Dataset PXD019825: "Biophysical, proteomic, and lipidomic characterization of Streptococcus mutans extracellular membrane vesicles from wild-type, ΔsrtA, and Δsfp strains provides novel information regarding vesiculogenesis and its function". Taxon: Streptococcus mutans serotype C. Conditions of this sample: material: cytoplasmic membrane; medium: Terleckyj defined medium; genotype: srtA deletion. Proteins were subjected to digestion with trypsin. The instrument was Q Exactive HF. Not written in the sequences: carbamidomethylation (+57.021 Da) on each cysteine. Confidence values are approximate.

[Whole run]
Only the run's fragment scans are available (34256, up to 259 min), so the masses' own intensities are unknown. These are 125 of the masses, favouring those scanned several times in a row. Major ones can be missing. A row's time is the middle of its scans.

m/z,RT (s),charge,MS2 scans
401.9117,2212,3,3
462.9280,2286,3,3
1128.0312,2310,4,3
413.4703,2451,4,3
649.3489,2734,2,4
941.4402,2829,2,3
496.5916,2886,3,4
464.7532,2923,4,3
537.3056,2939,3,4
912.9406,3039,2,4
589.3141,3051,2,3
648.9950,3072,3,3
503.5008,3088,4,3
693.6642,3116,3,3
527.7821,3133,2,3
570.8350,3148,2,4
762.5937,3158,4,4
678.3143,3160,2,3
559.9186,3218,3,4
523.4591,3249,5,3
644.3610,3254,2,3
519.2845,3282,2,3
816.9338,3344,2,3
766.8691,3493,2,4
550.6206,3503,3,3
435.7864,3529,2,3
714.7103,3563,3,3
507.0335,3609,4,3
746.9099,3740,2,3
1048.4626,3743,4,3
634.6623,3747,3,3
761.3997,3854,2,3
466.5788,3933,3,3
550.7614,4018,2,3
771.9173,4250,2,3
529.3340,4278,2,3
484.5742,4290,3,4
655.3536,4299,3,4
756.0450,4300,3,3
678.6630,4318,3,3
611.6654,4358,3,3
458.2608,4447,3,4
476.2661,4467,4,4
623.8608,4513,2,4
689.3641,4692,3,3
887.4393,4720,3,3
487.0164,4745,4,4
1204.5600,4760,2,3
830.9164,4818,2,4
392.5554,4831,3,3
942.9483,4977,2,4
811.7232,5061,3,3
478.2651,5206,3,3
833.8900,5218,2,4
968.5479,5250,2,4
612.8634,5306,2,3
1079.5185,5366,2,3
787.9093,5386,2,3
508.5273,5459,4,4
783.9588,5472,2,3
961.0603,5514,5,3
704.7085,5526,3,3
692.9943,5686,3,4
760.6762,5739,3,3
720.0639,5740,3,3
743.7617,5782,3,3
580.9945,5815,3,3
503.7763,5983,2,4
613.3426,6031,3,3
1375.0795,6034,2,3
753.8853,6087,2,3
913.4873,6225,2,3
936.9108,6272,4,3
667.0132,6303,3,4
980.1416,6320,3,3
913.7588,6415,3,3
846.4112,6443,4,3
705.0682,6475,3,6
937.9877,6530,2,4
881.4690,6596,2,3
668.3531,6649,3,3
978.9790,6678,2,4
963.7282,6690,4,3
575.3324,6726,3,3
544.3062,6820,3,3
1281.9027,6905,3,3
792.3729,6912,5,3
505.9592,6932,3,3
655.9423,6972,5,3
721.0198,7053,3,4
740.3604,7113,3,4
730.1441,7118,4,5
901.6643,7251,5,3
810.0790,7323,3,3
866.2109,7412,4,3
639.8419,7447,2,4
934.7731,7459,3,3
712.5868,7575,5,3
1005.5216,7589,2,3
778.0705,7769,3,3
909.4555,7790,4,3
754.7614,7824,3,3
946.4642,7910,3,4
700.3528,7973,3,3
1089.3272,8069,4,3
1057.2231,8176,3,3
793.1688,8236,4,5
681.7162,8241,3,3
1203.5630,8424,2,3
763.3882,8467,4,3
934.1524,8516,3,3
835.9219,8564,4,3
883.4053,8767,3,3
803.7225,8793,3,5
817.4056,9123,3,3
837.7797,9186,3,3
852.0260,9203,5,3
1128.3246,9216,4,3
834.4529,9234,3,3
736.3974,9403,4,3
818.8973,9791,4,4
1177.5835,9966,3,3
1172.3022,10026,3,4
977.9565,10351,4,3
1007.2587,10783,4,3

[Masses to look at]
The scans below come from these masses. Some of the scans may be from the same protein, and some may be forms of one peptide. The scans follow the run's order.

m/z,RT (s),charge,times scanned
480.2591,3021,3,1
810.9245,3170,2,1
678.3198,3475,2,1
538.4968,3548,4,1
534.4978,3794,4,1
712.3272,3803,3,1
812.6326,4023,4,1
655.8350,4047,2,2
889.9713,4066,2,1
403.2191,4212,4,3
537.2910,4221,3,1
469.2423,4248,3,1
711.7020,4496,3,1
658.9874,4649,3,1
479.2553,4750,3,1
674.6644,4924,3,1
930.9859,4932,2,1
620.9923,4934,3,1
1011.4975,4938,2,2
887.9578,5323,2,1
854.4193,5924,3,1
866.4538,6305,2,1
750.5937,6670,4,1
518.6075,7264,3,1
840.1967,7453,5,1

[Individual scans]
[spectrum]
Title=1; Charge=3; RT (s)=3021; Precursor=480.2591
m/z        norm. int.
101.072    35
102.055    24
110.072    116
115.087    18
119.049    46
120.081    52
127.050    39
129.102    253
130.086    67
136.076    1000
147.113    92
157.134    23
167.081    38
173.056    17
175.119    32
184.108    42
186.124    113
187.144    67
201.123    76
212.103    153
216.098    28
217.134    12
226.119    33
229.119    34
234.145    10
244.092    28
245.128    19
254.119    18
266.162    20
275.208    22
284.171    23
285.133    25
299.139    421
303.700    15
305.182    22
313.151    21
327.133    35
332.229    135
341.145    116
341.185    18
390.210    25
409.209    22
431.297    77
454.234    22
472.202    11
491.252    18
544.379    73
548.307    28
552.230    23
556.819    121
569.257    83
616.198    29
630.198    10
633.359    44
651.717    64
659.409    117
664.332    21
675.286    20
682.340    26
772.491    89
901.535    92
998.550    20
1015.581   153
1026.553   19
Best match: YYPNELDLVGKK (very high)
Protein: Methionine--tRNA ligase (metS, Q8DSW8)
Peak labels: immonium E (102.055), y1-H2O (129.102), y1-NH3 (130.086), immonium Y (136.076), y1 (147.113), int(PN-CO) (184.108), int(GK) (186.124), int(LD-CO) (201.123), int(PN) (212.103), int(NE-CO) (216.098), int(LD) (229.119), int(NE) (244.092), y2 (275.208), a2 (299.139), b2 (327.133), y3 (332.229), int(PNE) (341.145), y4 (431.297), int(NELD) (472.202), y5 (544.379), y10-NH3++ (548.307), y10++ (556.819), int(PNELD) (569.257), y6 (659.409), int(PNELDL) (682.340), y7 (772.491), y8 (901.535), y9-NH3 (998.550), y9 (1015.581)

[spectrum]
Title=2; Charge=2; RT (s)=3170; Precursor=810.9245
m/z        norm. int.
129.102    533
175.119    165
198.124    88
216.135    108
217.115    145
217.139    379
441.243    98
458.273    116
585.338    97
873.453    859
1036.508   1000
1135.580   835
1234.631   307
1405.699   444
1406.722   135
Best match: SKGNVVYPEMLVER (high)
Protein: Methionine--tRNA ligase (metS, Q8DSW8)
Peak labels: y1 (175.119), b2-H2O (198.124), b2 (216.135), b6 (585.338), y7 (873.453), y8 (1036.508), y9 (1135.580), y10 (1234.631), y12 (1405.699)

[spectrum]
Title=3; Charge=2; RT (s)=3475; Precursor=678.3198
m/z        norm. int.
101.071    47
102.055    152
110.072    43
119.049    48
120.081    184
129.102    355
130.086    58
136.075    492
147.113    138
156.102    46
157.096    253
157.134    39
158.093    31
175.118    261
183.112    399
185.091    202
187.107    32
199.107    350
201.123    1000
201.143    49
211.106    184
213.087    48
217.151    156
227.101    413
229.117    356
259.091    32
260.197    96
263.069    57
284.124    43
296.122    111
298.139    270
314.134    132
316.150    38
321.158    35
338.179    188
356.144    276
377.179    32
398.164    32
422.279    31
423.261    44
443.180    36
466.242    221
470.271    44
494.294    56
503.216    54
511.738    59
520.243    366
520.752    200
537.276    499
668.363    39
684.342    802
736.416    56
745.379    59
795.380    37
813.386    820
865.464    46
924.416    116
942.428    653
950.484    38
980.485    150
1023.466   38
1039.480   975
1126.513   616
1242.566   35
Best match: LDM[Oxidation]DEEIAYIK (high)
Protein: Methionine--tRNA ligase (metS, Q8DSW8)
Peak labels: immonium E (102.055), y1-H2O (129.102), y1-NH3 (130.086), immonium Y (136.075), y1 (147.113), a2 (201.123), b2-H2O (211.106), b2 (229.117), y2 (260.197), y3 (423.261), y4 (494.294), y6 (736.416), y7 (865.464), y8 (980.485), y10 (1242.566)
Looks chimeric with: EVSPEEFAQYR/2 at m/z 677.82, with y1 (175.118), b3 (316.150), y2 (338.179), y3 (466.242), y4 (537.276), y5 (684.342), y6 (813.386), y7 (942.428), y8 (1039.480), y9 (1126.513)

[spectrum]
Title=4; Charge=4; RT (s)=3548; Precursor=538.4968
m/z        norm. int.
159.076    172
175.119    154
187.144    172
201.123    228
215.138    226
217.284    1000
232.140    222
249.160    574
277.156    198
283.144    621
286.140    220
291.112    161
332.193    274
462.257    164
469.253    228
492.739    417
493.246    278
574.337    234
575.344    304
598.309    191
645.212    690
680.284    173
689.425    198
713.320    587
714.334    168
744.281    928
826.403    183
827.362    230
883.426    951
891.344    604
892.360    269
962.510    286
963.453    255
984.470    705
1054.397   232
Best match: M[Oxidation]MNHDVFYLTGLDEHGQK (low) / MM[Oxidation]NHDVFYLTGLDEHGQK (low)
These differ only in where the modification sits.
Protein: Methionine--tRNA ligase (metS, Q8DSW8)
Peak labels (first sequence): int(TG) (159.076), int(LT-CO) (187.144), int(LT) (215.138), int(YL-CO) (249.160), int(YL) (277.156), int(GLD) (286.140), y3 (332.193), y4 (469.253), y9++ (492.739), b5 (645.212), b6-CH4SO (680.284), y6 (713.320), b6 (744.281), y7 (826.403), y8 (883.426), b7 (891.344), y9 (984.470), b8 (1054.397)

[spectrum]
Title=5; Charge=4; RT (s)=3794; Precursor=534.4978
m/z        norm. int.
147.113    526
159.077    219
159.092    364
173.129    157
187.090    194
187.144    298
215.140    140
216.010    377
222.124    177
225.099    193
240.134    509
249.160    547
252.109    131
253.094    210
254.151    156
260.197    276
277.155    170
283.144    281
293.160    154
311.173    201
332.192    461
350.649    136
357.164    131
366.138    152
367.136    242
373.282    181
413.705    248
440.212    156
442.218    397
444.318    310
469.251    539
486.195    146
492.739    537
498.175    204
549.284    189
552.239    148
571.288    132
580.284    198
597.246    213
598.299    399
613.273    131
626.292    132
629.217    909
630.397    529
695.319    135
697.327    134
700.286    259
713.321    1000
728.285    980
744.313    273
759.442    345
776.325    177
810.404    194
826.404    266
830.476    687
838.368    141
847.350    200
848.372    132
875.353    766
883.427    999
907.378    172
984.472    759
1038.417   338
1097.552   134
Best match: MMNHDVFYLTGLDEHGQK (very high)
Protein: Methionine--tRNA ligase (metS, Q8DSW8)
Peak labels: y1 (147.113), int(TG) (159.077), int(LT-CO) (187.144), int(LT) (215.140), int(HD-CO) (225.099), int(YL-CO) (249.160), int(NH) (252.109), int(HD) (253.094), int(YL) (277.155), y3 (332.192), y6++ (357.164), int(NHD) (367.136), y7++ (413.705), y8++ (442.218), y4 (469.251), y9++ (492.739), int(MNHD) (498.175), y10++ (549.284), y5-H2O (580.284), y5 (598.299), b5 (629.217), a6 (700.286), y6 (713.321), b6 (728.285), y7 (826.404), b7 (875.353), y8 (883.427), y9 (984.472), b8 (1038.417), y10 (1097.552)

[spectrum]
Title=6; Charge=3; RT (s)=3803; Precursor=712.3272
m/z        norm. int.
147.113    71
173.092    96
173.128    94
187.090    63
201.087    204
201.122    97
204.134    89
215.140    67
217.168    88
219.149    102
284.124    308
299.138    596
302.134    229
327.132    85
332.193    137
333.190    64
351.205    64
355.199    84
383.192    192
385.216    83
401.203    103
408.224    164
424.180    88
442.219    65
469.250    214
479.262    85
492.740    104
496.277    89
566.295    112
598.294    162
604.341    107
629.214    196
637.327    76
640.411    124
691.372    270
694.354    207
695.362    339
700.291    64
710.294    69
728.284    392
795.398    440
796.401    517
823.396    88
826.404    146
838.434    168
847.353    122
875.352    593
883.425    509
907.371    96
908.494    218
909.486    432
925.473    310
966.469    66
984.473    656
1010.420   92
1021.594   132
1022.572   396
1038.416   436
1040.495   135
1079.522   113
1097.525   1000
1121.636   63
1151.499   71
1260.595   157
The same neutral mass as scan 5, in a different charge state and at about the same time. The peaks in common include scan 5's y3, y4, y5, y7, y8, y8++, y9 and y9++.
Best match: MMNHDVFYLTGLDEHGQK (very high)
Protein: Methionine--tRNA ligase (metS, Q8DSW8)
Peak labels: y1 (147.113), y3 (332.193), y8++ (442.219), y4 (469.250), y9++ (492.740), y5 (598.294), b5 (629.214), a6 (700.291), b6 (728.284), y7 (826.404), a7 (847.353), b7 (875.352), y8 (883.425), y9-H2O (966.469), y9 (984.473), a8 (1010.420), b8 (1038.416), b9 (1151.499)
Looks chimeric with: AETVLITGASAGFGK/2 at m/z 711.39, with b2 (201.087), y2 (204.134), b3 (302.134), y3 (351.205), b4 (401.203), y4 (408.224), y5 (479.262), y6 (566.295), y7 (637.327), y8 (694.354), y9 (795.398)

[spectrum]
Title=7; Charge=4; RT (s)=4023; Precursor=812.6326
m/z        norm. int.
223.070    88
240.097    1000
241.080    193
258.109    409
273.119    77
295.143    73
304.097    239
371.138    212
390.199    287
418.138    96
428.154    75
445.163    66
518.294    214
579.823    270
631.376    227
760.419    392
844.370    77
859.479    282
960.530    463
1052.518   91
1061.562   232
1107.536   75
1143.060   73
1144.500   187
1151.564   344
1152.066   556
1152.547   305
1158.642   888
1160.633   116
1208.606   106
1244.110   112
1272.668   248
Best match: EQMGDNSAIAQEEEKEWNPTTVELKNEK (high)
Protein: Methionine--tRNA ligase (metS, Q8DSW8)
Peak labels: b2-H2O (240.097), b2-NH3 (241.080), b2 (258.109), int(NSA) (273.119), int(MGD) (304.097), b3-H2O (371.138), y3 (390.199), int(MGDN) (418.138), b4-H2O (428.154), y4 (518.294), y10++ (579.823), y5 (631.376), y6 (760.419), y7 (859.479), y8 (960.530), y18-NH3++ (1107.536), y19-NH3++ (1143.060), b20++ (1144.500), y19++ (1151.564), y19++ isotope (1152.066), y10 (1158.642), y11 (1272.668)

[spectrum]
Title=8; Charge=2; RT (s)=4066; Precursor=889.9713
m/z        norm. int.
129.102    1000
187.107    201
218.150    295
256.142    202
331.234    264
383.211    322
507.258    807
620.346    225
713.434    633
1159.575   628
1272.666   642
Best match: TNKYIDETTPWVLAK (high)
Protein: Methionine--tRNA ligase (metS, Q8DSW8)
Peak labels: y1-H2O (129.102), y2 (218.150), y3 (331.234), b4 (507.258), b5 (620.346), y6 (713.434), y11 (1272.666)

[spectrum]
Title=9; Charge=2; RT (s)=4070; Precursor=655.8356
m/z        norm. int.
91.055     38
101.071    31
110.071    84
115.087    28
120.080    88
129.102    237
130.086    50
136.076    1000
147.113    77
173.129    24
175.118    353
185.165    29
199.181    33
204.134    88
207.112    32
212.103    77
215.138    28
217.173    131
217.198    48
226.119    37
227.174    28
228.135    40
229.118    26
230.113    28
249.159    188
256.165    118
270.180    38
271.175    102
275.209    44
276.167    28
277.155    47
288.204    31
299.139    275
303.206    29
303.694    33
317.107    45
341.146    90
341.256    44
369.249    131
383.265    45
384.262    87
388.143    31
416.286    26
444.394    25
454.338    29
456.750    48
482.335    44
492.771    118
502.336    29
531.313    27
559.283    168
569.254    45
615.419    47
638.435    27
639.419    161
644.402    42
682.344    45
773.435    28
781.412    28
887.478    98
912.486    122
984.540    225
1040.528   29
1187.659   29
Compared with scan 1, the neutral mass is about 128.10 Da lighter. Shared peaks include scan 1's y1. Shifted by that mass: that scan's y3 to 204.134 (y2 here), y4 to 303.206 (y3 here), y5 to 416.286 (y4 here), y6 to 531.313 (y5 here), y7 to 644.402 (y6 here).
Best match: YYPNELDLVGK (very high)
Protein: Methionine--tRNA ligase (metS, Q8DSW8)
Peak labels: y1-H2O (129.102), y1-NH3 (130.086), immonium Y (136.076), y1 (147.113), y2 (204.134), int(LVG) (270.180), a2 (299.139), y3 (303.206), int(PNE) (341.146), y4 (416.286), y9++ (492.771), y5 (531.313), int(PNELD) (569.254), y6 (644.402), int(PNELDL) (682.344), y7 (773.435), y8 (887.478), y9 (984.540)

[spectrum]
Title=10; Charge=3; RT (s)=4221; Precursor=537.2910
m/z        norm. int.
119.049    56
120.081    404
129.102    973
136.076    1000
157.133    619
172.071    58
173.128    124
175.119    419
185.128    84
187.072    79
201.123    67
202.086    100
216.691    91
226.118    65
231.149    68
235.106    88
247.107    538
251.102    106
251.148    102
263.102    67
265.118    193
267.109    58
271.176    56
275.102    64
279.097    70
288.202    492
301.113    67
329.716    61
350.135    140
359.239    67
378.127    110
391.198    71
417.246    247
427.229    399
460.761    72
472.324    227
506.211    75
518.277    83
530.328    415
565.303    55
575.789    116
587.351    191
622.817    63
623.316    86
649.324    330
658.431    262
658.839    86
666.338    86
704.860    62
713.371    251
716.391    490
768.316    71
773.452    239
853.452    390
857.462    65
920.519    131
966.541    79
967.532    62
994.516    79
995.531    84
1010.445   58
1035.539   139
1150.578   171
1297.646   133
Best match: AIKFDDFDKLEIR (very high)
Protein: Methionine--tRNA ligase (metS, Q8DSW8)
Peak labels: immonium F (120.081), a2 (157.133), y1 (175.119), b2 (185.128), int(FD-CO) (235.106), int(FD) (263.102), y2-NH3 (271.176), y2 (288.202), y5++ (329.716), int(FDD) (378.127), int(KFD) (391.198), y3 (417.246), y7++ (460.761), y8++ (518.277), y4 (530.328), y9++ (575.789), y10++ (649.324), y5 (658.431), y11-NH3++ (704.860), y11++ (713.371), y6 (773.452), y7 (920.519), y8 (1035.539), y9 (1150.578), y10 (1297.646)
Looks chimeric with: EYADYLHEDLAIR/3 at m/z 536.60, with y3 (359.239), y4 (472.324), y5 (587.351), y6 (716.391), y7 (853.452), y8 (966.541)

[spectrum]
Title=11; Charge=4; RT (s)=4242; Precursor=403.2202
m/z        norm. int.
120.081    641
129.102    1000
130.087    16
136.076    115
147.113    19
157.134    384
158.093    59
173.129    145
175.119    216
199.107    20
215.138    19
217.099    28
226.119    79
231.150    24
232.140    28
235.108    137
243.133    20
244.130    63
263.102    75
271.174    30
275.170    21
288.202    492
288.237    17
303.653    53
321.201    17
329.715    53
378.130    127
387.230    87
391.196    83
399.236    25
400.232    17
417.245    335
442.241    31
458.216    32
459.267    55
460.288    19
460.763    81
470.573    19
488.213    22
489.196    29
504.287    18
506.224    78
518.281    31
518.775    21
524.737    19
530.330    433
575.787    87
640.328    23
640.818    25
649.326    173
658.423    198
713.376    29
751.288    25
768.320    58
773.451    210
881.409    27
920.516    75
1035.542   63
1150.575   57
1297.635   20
The same neutral mass as scan 10, in a different charge state and at about the same time. The peaks in common include that scan's y7++, y8, y8++, y9, y9++, y10, y10++ and y11++.
Best match: AIKFDDFDKLEIR (very high)
Protein: Methionine--tRNA ligase (metS, Q8DSW8)
Peak labels: immonium F (120.081), a2 (157.134), y1-NH3 (158.093), y1 (175.119), int(LE-CO) (215.138), int(FD-CO) (235.108), int(LE) (243.133), int(DK) (244.130), int(FD) (263.102), y2-NH3 (271.174), y2 (288.202), y5-NH3++ (321.201), y5++ (329.715), int(FDD) (378.130), y6++ (387.230), int(KFD) (391.196), y3-H2O (399.236), y3 (417.245), b4 (460.288), y7++ (460.763), int(KFDD) (506.224), y8++ (518.281), y4 (530.330), y9++ (575.787), y10-H2O++ (640.328), y10-NH3++ (640.818), y10++ (649.326), y5 (658.423), y11++ (713.376), y6 (773.451), y7 (920.516), y8 (1035.542), y9 (1150.575), y10 (1297.635)

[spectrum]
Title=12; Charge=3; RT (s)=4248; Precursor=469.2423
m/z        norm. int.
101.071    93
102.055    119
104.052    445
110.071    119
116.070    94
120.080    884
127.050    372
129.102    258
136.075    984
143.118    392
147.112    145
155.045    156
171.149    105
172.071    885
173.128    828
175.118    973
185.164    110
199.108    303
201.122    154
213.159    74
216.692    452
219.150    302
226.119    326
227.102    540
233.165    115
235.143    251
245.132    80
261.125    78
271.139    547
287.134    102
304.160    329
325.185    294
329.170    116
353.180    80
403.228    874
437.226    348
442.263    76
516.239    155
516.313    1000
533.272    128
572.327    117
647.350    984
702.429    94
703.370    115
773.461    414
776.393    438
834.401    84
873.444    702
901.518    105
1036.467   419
Best match: GNVVYPEMLVER (very high)
Protein: Methionine--tRNA ligase (metS, Q8DSW8)
Peak labels: immonium E (102.055), immonium M (104.052), immonium Y (136.075), b2-NH3 (155.045), b2 (172.071), y1 (175.118), int(LV-CO) (185.164), int(PE-CO) (199.108), int(LV) (213.159), int(PE) (227.102), int(ML) (245.132), b3 (271.139), y2-NH3 (287.134), y2 (304.160), b4-NH3 (353.180), y3 (403.228), y7++ (437.226), b5-NH3 (516.239), y4 (516.313), b5 (533.272), y5 (647.350), y6 (776.393), y7 (873.444)

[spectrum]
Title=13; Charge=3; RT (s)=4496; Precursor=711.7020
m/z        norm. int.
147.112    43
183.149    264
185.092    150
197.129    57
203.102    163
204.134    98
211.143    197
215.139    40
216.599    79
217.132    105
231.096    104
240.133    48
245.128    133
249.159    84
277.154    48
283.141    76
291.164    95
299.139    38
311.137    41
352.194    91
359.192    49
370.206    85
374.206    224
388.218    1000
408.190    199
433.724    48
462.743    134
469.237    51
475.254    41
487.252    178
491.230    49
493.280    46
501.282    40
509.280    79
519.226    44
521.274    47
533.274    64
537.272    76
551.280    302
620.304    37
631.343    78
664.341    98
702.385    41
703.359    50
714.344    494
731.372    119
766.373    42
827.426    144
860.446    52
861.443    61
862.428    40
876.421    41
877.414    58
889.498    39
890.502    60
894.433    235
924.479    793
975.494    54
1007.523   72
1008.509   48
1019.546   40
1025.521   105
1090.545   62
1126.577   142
Best match: TEKQPFYITTPIYYPSGK (very high)
Protein: Methionine--tRNA ligase (metS, Q8DSW8)
Peak labels: y1 (147.112), int(PI-CO) (183.149), int(PS) (185.092), int(IT-H2O) (197.129), a2 (203.102), y2 (204.134), int(PI) (211.143), int(IT) (215.139), int(PF-CO) (217.132), b2 (231.096), int(PF) (245.128), int(YI-CO) (249.159), int(YI) (277.154), int(FY-CO) (283.141), y3 (291.164), int(FY) (311.137), b3 (359.192), y4-H2O (370.206), int(PIY) (374.206), y4 (388.218), int(PFY) (408.190), y8++ (462.743), b4-H2O (469.237), int(TPIY) (475.254), b4 (487.252), int(KQPF) (501.282), int(PFYI) (521.274), y5-H2O (533.274), int(PIYY) (537.272), y5 (551.280), y6 (714.344), b6 (731.372), y7 (827.426), b7-H2O (876.421), b7-NH3 (877.414), b7 (894.433), y8 (924.479), b8 (1007.523), y9-NH3 (1008.509), y9 (1025.521), b9-H2O (1090.545), y10 (1126.577)

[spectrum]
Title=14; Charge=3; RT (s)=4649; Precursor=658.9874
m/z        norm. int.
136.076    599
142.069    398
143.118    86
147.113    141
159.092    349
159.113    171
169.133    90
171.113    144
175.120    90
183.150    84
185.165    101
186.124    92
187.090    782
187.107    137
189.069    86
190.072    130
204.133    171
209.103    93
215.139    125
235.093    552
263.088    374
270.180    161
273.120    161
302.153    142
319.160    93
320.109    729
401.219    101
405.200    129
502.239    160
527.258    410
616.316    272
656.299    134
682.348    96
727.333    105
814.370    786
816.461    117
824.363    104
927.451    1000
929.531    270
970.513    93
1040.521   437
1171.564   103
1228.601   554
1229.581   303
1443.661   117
Best match: MMGLVSQGMILSAEHADGK (very high)
Protein: Methionine--tRNA ligase (metS, Q8DSW8)
Peak labels: int(GL-CO) (143.118), y1 (147.113), int(GL) (171.113), y2-H2O (186.124), y4-NH3++ (187.090), y2-NH3 (187.107), int(MG) (189.069), y2 (204.133), int(HA) (209.103), a2 (235.093), b2 (263.088), int(GLV) (270.180), int(SQG) (273.120), int(MGL) (302.153), y3 (319.160), b3 (320.109), int(MGLV) (401.219), y5 (527.258), y6 (656.299), y7 (727.333), y8 (814.370), y9 (927.451), y10 (1040.521), y11 (1171.564), y12 (1228.601), y14 (1443.661)

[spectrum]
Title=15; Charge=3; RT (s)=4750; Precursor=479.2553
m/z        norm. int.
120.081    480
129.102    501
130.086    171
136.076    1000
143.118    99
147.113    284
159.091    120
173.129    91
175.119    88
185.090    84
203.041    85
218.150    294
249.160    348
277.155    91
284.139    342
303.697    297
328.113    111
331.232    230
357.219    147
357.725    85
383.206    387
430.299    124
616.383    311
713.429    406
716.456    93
Relative to scan 8, the neutral mass is about 343.18 Da lighter. Recurring here: scan 8's y2, y3 and y6. Moved by the same mass: that scan's b5 to 277.155 (b2 here).
Best match: YIDETTPWVLAK (very high)
Protein: Methionine--tRNA ligase (metS, Q8DSW8)
Peak labels: y1-H2O (129.102), y1-NH3 (130.086), immonium Y (136.076), y1 (147.113), immonium W (159.091), y2 (218.150), a2 (249.160), b2 (277.155), int(PW) (284.139), y3 (331.232), y6++ (357.219), int(PWV) (383.206), y4 (430.299), y5 (616.383), y6 (713.429)

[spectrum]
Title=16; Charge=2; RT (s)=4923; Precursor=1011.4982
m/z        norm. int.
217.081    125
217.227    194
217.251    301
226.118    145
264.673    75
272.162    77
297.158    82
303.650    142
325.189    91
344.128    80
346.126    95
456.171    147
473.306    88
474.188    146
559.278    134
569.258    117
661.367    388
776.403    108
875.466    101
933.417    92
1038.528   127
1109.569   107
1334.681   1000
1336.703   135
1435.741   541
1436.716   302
Best match: SEEAGITPQAYVDGMAVGVK (very high)
Protein: Methionine--tRNA ligase (metS, Q8DSW8)
Peak labels: b2 (217.081), int(PQ) (226.118), int(GIT) (272.162), int(PQA) (297.158), b3 (346.126), b5-H2O (456.171), y5 (473.306), b5 (474.188), b6-H2O (569.258), y7 (661.367), y8 (776.403), y9 (875.466), y10 (1038.528), y11 (1109.569), y13 (1334.681), y14 (1435.741)

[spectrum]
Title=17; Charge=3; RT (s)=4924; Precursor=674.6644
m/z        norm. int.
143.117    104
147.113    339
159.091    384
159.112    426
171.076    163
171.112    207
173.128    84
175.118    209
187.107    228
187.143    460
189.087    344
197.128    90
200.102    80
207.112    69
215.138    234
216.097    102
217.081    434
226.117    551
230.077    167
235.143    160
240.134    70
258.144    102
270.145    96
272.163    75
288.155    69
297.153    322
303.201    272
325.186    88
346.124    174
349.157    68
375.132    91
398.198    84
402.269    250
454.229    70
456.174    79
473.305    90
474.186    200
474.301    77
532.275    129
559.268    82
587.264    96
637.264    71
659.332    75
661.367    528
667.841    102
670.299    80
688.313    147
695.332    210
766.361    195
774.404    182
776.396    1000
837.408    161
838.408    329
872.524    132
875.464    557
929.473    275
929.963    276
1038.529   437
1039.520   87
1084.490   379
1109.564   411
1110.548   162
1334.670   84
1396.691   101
The same neutral mass as scan 16, in a different charge state and at about the same time. Shared peaks include scan 16's b5, y5, y7, y8, y9, y10, y11 and y13.
Best match: SEEAGITPQAYVDGMAVGVK (very high)
Protein: Methionine--tRNA ligase (metS, Q8DSW8)
Peak labels: int(GI-CO) (143.117), y1 (147.113), int(GI) (171.112), int(IT-CO) (187.143), a2 (189.087), int(IT-H2O) (197.128), int(QA) (200.102), int(IT) (215.138), b2 (217.081), int(PQ) (226.117), int(PQA) (297.153), y3 (303.201), b3 (346.124), int(DGMA) (375.132), y4 (402.269), b5-H2O (456.174), y5 (473.305), b5 (474.186), a6 (559.268), b6 (587.264), y13-NH3++ (659.332), y7 (661.367), y13++ (667.841), b7-H2O (670.299), b7 (688.313), y8 (776.396), y9 (875.464), y10 (1038.529), y11 (1109.564), y13 (1334.670)

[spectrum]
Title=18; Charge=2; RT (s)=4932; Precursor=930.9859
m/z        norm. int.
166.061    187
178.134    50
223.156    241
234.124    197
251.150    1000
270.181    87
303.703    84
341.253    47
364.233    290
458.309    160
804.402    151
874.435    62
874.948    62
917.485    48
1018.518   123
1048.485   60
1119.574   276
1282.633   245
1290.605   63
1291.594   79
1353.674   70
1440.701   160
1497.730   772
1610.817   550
Best match: LHIGSAYTTIACDVLAR (very high)
Protein: Methionine--tRNA ligase (metS, Q8DSW8)
Peak labels: a2 (223.156), b2 (251.150), b3 (364.233), y4 (458.309), y7 (804.402), y16++ (874.435), y8 (917.485), y9 (1018.518), y10 (1119.574), y11 (1282.633), y12 (1353.674), y13 (1440.701), y14 (1497.730), y15 (1610.817)

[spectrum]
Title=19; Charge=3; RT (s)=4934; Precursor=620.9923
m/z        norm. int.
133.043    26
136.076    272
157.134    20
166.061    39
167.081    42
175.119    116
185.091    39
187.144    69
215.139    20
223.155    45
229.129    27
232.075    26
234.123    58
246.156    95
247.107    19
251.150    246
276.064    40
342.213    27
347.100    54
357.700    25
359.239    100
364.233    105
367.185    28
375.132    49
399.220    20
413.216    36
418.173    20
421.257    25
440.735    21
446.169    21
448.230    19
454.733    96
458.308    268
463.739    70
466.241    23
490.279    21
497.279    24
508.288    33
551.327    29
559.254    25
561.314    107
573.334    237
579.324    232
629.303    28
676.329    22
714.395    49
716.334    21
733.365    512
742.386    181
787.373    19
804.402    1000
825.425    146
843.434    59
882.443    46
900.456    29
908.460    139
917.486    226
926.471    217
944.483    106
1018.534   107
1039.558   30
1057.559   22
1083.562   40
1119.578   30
Same neutral mass as scan 18, in a different charge state and at about the same time. Shared peaks include that scan's b2, b3, y4, y7, y8, y9 and y10.
Best match: LHIGSAYTTIACDVLAR (very high)
Protein: Methionine--tRNA ligase (metS, Q8DSW8)
Peak labels: immonium C(cam) (133.043), immonium Y (136.076), y1 (175.119), int(TI-CO) (187.144), int(TI) (215.139), a2 (223.155), y2-NH3 (229.129), int(AC) (232.075), y2 (246.156), b2 (251.150), int(CD) (276.064), y3-NH3 (342.213), int(ACD) (347.100), y3 (359.239), b3 (364.233), y6++ (367.185), int(CDV) (375.132), int(DVLA) (399.220), b8-H2O++ (413.216), b4 (421.257), int(ACDV) (446.169), y4 (458.308), b9-H2O++ (463.739), b5-H2O (490.279), b5 (508.288), a6 (551.327), b6-H2O (561.314), y5 (573.334), b6 (579.324), a7 (714.395), y6-NH3 (716.334), y6 (733.365), b7 (742.386), y7-NH3 (787.373), y7 (804.402), b8-H2O (825.425), b8 (843.434), y8-NH3 (900.456), y8 (917.486), b9-H2O (926.471), b9 (944.483), y9 (1018.534), b10-H2O (1039.558), b10 (1057.559), y10 (1119.578)

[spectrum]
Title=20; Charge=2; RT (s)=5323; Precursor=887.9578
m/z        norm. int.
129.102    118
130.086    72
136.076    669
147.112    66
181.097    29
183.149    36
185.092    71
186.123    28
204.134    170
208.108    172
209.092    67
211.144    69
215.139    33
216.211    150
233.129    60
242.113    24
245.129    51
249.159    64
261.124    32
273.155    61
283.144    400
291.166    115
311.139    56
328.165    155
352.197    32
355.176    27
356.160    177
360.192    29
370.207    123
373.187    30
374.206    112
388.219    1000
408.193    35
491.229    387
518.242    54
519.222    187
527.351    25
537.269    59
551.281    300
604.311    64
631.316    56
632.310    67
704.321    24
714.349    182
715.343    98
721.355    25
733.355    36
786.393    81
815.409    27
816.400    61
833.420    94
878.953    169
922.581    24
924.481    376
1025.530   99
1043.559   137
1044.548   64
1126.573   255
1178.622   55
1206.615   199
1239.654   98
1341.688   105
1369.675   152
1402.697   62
Relative to scan 13, this peptide measures about 358.18 Da lighter. Recurring here: that scan's y2, y3, y4, y5, y6, y8, y9 and y10. Shifted by that mass: that scan's b6 to 373.187 (b3 here).
Best match: QPFYITTPIYYPSGK (very high)
Protein: Methionine--tRNA ligase (metS, Q8DSW8)
Peak labels: y1-H2O (129.102), y1-NH3 (130.086), immonium Y (136.076), y1 (147.112), int(PI-CO) (183.149), int(PS) (185.092), y2-H2O (186.123), y2 (204.134), b2-H2O (208.108), b2-NH3 (209.092), int(PI) (211.144), int(IT) (215.139), int(YP-CO) (233.129), int(PSG) (242.113), int(PF) (245.129), int(YP) (261.124), y3-H2O (273.155), int(FY-CO) (283.144), y3 (291.166), int(FY) (311.139), b3-H2O (355.176), b3-NH3 (356.160), y4-H2O (370.207), b3 (373.187), int(PIY) (374.206), y4 (388.219), int(PFY) (408.193), b4-H2O (518.242), b4-NH3 (519.222), int(PIYY) (537.269), y5 (551.281), b5-H2O (631.316), b5-NH3 (632.310), y6 (714.349), int(PIYYPS) (721.355), b6-NH3 (733.355), y14-NH3++ (815.409), b7-H2O (833.420), precursor-H2O++ (878.953), y8 (924.481), y9 (1025.530), b9-H2O (1043.559), b9-NH3 (1044.548), y10 (1126.573), b10-H2O (1206.615), y11 (1239.654), b11-H2O (1369.675)

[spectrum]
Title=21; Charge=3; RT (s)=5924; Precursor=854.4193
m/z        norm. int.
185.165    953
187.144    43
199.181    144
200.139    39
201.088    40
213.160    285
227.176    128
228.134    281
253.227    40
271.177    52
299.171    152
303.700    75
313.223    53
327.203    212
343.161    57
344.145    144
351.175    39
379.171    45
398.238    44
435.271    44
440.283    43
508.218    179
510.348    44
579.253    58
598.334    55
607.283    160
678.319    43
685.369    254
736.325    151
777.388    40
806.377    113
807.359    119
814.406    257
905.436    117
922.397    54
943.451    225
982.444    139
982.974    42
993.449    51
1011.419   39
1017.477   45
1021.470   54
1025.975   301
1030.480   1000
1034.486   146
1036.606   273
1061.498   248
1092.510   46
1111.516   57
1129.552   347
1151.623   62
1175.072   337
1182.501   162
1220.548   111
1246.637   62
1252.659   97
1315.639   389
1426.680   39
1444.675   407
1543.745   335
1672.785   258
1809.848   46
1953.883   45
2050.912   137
Best match: VIGGIAPSGHEVEWVSEESYFLR (high)
Protein: Methionine--tRNA ligase (metS, Q8DSW8)
Peak labels: a2 (185.165), b2 (213.160), int(IGG) (228.134), y2-NH3 (271.177), int(GGIA) (299.171), b4 (327.203), int(PSGH) (379.171), y3 (435.271), b5 (440.283), int(PSGHE) (508.218), y4 (598.334), int(PSGHEV) (607.283), y5 (685.369), y6 (814.406), y14++ (905.436), y7 (943.451), y17-NH3++ (1017.477), y17++ (1025.975), y8 (1030.480), y18++ (1061.498), y9 (1129.552), y21++ (1175.072), b13 (1246.637), y10 (1315.639), y11-H2O (1426.680), y11 (1444.675), y12 (1543.745), y13 (1672.785), y14 (1809.848), y16 (1953.883)

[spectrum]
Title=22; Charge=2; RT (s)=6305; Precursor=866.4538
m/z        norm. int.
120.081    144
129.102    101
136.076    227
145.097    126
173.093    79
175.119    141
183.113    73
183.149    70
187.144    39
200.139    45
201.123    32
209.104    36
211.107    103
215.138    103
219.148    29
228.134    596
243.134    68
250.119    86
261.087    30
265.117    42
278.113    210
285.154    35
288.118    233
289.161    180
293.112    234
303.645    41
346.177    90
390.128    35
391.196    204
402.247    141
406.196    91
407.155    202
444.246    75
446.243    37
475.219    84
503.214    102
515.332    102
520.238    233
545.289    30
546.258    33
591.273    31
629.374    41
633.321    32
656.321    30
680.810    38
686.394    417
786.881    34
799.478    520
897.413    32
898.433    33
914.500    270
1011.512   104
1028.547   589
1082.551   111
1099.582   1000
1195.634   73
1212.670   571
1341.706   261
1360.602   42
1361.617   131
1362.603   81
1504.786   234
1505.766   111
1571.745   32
Best match: INYELANDLGNLLNR (very high)
Protein: Methionine--tRNA ligase (metS, Q8DSW8)
Peak labels: immonium Y (136.076), y1 (175.119), a2 (200.139), b2-NH3 (211.107), int(EL-CO) (215.138), b2 (228.134), int(EL) (243.134), int(NY-CO) (250.119), int(YE-CO) (265.117), int(NY) (278.113), int(LGN) (285.154), y2 (289.161), int(YE) (293.112), b3 (391.196), y3 (402.247), int(YEL) (406.196), int(NYE) (407.155), b4-NH3 (503.214), y4 (515.332), b4 (520.238), y5 (629.374), b5 (633.321), y6 (686.394), y7 (799.478), y8 (914.500), y9-NH3 (1011.512), y9 (1028.547), y10-NH3 (1082.551), y10 (1099.582), y11-NH3 (1195.634), y11 (1212.670), y12 (1341.706), y13 (1504.786)

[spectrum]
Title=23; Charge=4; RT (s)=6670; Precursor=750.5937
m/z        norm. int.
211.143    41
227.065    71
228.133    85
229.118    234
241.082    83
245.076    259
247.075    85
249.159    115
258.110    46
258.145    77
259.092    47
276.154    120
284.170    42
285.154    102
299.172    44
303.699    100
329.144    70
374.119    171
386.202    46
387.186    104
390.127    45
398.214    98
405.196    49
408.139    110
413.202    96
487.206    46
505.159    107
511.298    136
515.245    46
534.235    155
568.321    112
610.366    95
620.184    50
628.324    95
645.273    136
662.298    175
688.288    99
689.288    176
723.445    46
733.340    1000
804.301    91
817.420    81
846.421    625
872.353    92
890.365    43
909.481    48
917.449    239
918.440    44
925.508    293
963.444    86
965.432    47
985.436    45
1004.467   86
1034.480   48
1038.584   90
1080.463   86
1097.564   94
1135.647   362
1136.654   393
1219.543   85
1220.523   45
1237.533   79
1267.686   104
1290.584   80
Best match: LDMDEEIAYIKEQMGDNSAIAQEEEK (high)
Protein: Methionine--tRNA ligase (metS, Q8DSW8)
Peak labels: b2 (229.118), y2-H2O (258.145), y2 (276.154), int(AQE) (329.144), int(DEE) (374.119), int(KEQ) (386.202), y3-H2O (387.186), y3 (405.196), int(MDEE) (505.159), y4 (534.235), y5-NH3 (645.273), y5 (662.298), y6 (733.340), y7 (846.421), y8 (917.449), b9 (1080.463), y12 (1290.584)

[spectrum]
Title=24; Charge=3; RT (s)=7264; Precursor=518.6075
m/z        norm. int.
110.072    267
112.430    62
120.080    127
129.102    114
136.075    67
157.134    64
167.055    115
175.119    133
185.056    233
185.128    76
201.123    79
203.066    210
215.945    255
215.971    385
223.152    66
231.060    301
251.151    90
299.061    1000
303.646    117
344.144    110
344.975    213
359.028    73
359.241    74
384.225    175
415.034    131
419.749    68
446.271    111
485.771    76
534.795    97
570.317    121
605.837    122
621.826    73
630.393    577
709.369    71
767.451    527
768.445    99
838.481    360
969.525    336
Best match: DDLAAVMAHLAASLR (very high)
Protein: Methionine--tRNA ligase (metS, Q8DSW8)
Peak labels: immonium H (110.072), int(LA-CO) (157.134), y1 (175.119), int(LA) (185.128), int(SL) (201.123), a2 (203.066), b2 (231.060), int(HL) (251.151), b3 (344.144), y7++ (384.225), y8++ (419.749), y4 (446.271), y10++ (534.795), y11++ (570.317), y12++ (605.837), y6 (630.393), y7 (767.451), y8 (838.481), y9 (969.525)

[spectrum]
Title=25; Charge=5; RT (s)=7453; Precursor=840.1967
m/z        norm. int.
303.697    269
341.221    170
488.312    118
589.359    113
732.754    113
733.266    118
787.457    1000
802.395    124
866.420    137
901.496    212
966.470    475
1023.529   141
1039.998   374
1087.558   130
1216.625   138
Best match: LDMDEEIAYIKEQMGDNSAIAQEEEKEWNPTTVELK (low)
Protein: Methionine--tRNA ligase (metS, Q8DSW8), if the peptide is right
Peak labels: y4 (488.312), y5 (589.359), b6 (733.266), y7 (787.457), y14++ (866.420), y8 (901.496), y9 (1087.558), y10 (1216.625)

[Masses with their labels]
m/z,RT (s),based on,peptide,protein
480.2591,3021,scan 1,YYPNELDLVGKK,metS
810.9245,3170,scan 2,SKGNVVYPEMLVER,metS
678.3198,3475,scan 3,LDM[Oxidation]DEEIAYIK,metS
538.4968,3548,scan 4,M[Oxidation]MNHDVFYLTGLDEHGQK (site uncertain),metS
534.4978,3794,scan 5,MMNHDVFYLTGLDEHGQK,metS
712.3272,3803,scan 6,MMNHDVFYLTGLDEHGQK,metS
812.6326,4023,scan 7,EQMGDNSAIAQEEEKEWNPTTVELKNEK,metS
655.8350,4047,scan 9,YYPNELDLVGK,metS
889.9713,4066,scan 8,TNKYIDETTPWVLAK,metS
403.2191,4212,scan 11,AIKFDDFDKLEIR,metS
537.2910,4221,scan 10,AIKFDDFDKLEIR,metS
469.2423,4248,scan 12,GNVVYPEMLVER,metS
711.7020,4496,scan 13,TEKQPFYITTPIYYPSGK,metS
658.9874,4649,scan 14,MMGLVSQGMILSAEHADGK,metS
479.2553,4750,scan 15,YIDETTPWVLAK,metS
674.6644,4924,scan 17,SEEAGITPQAYVDGMAVGVK,metS
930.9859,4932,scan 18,LHIGSAYTTIACDVLAR,metS
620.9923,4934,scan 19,LHIGSAYTTIACDVLAR,metS
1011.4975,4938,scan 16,SEEAGITPQAYVDGMAVGVK,metS
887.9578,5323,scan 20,QPFYITTPIYYPSGK,metS
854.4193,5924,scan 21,VIGGIAPSGHEVEWVSEESYFLR,metS
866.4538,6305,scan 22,INYELANDLGNLLNR,metS
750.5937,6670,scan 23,LDMDEEIAYIKEQMGDNSAIAQEEEK,metS
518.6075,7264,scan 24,DDLAAVMAHLAASLR,metS
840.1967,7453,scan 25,LDMDEEIAYIKEQMGDNSAIAQEEEKEWNPTTVELK (uncertain),"metS, if the peptide is right"

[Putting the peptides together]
- Scans 1, 2, 3, 4, 5, 6, 7, 8, 9, 10, 11, 12, 13, 14, 15, 16, 17, 18, 19, 20, 21, 22, 23 and 24: 19 peptides of Methionine--tRNA ligase (metS, Q8DSW8). These scans cover residues 2-36, 40-57, 62-81, 152-174, 314-327, 358-372, 433-447, 453-467, 521-559, 561-573, 611-622 and 634-652 of its 669 residues. Scan 25 may belong here too.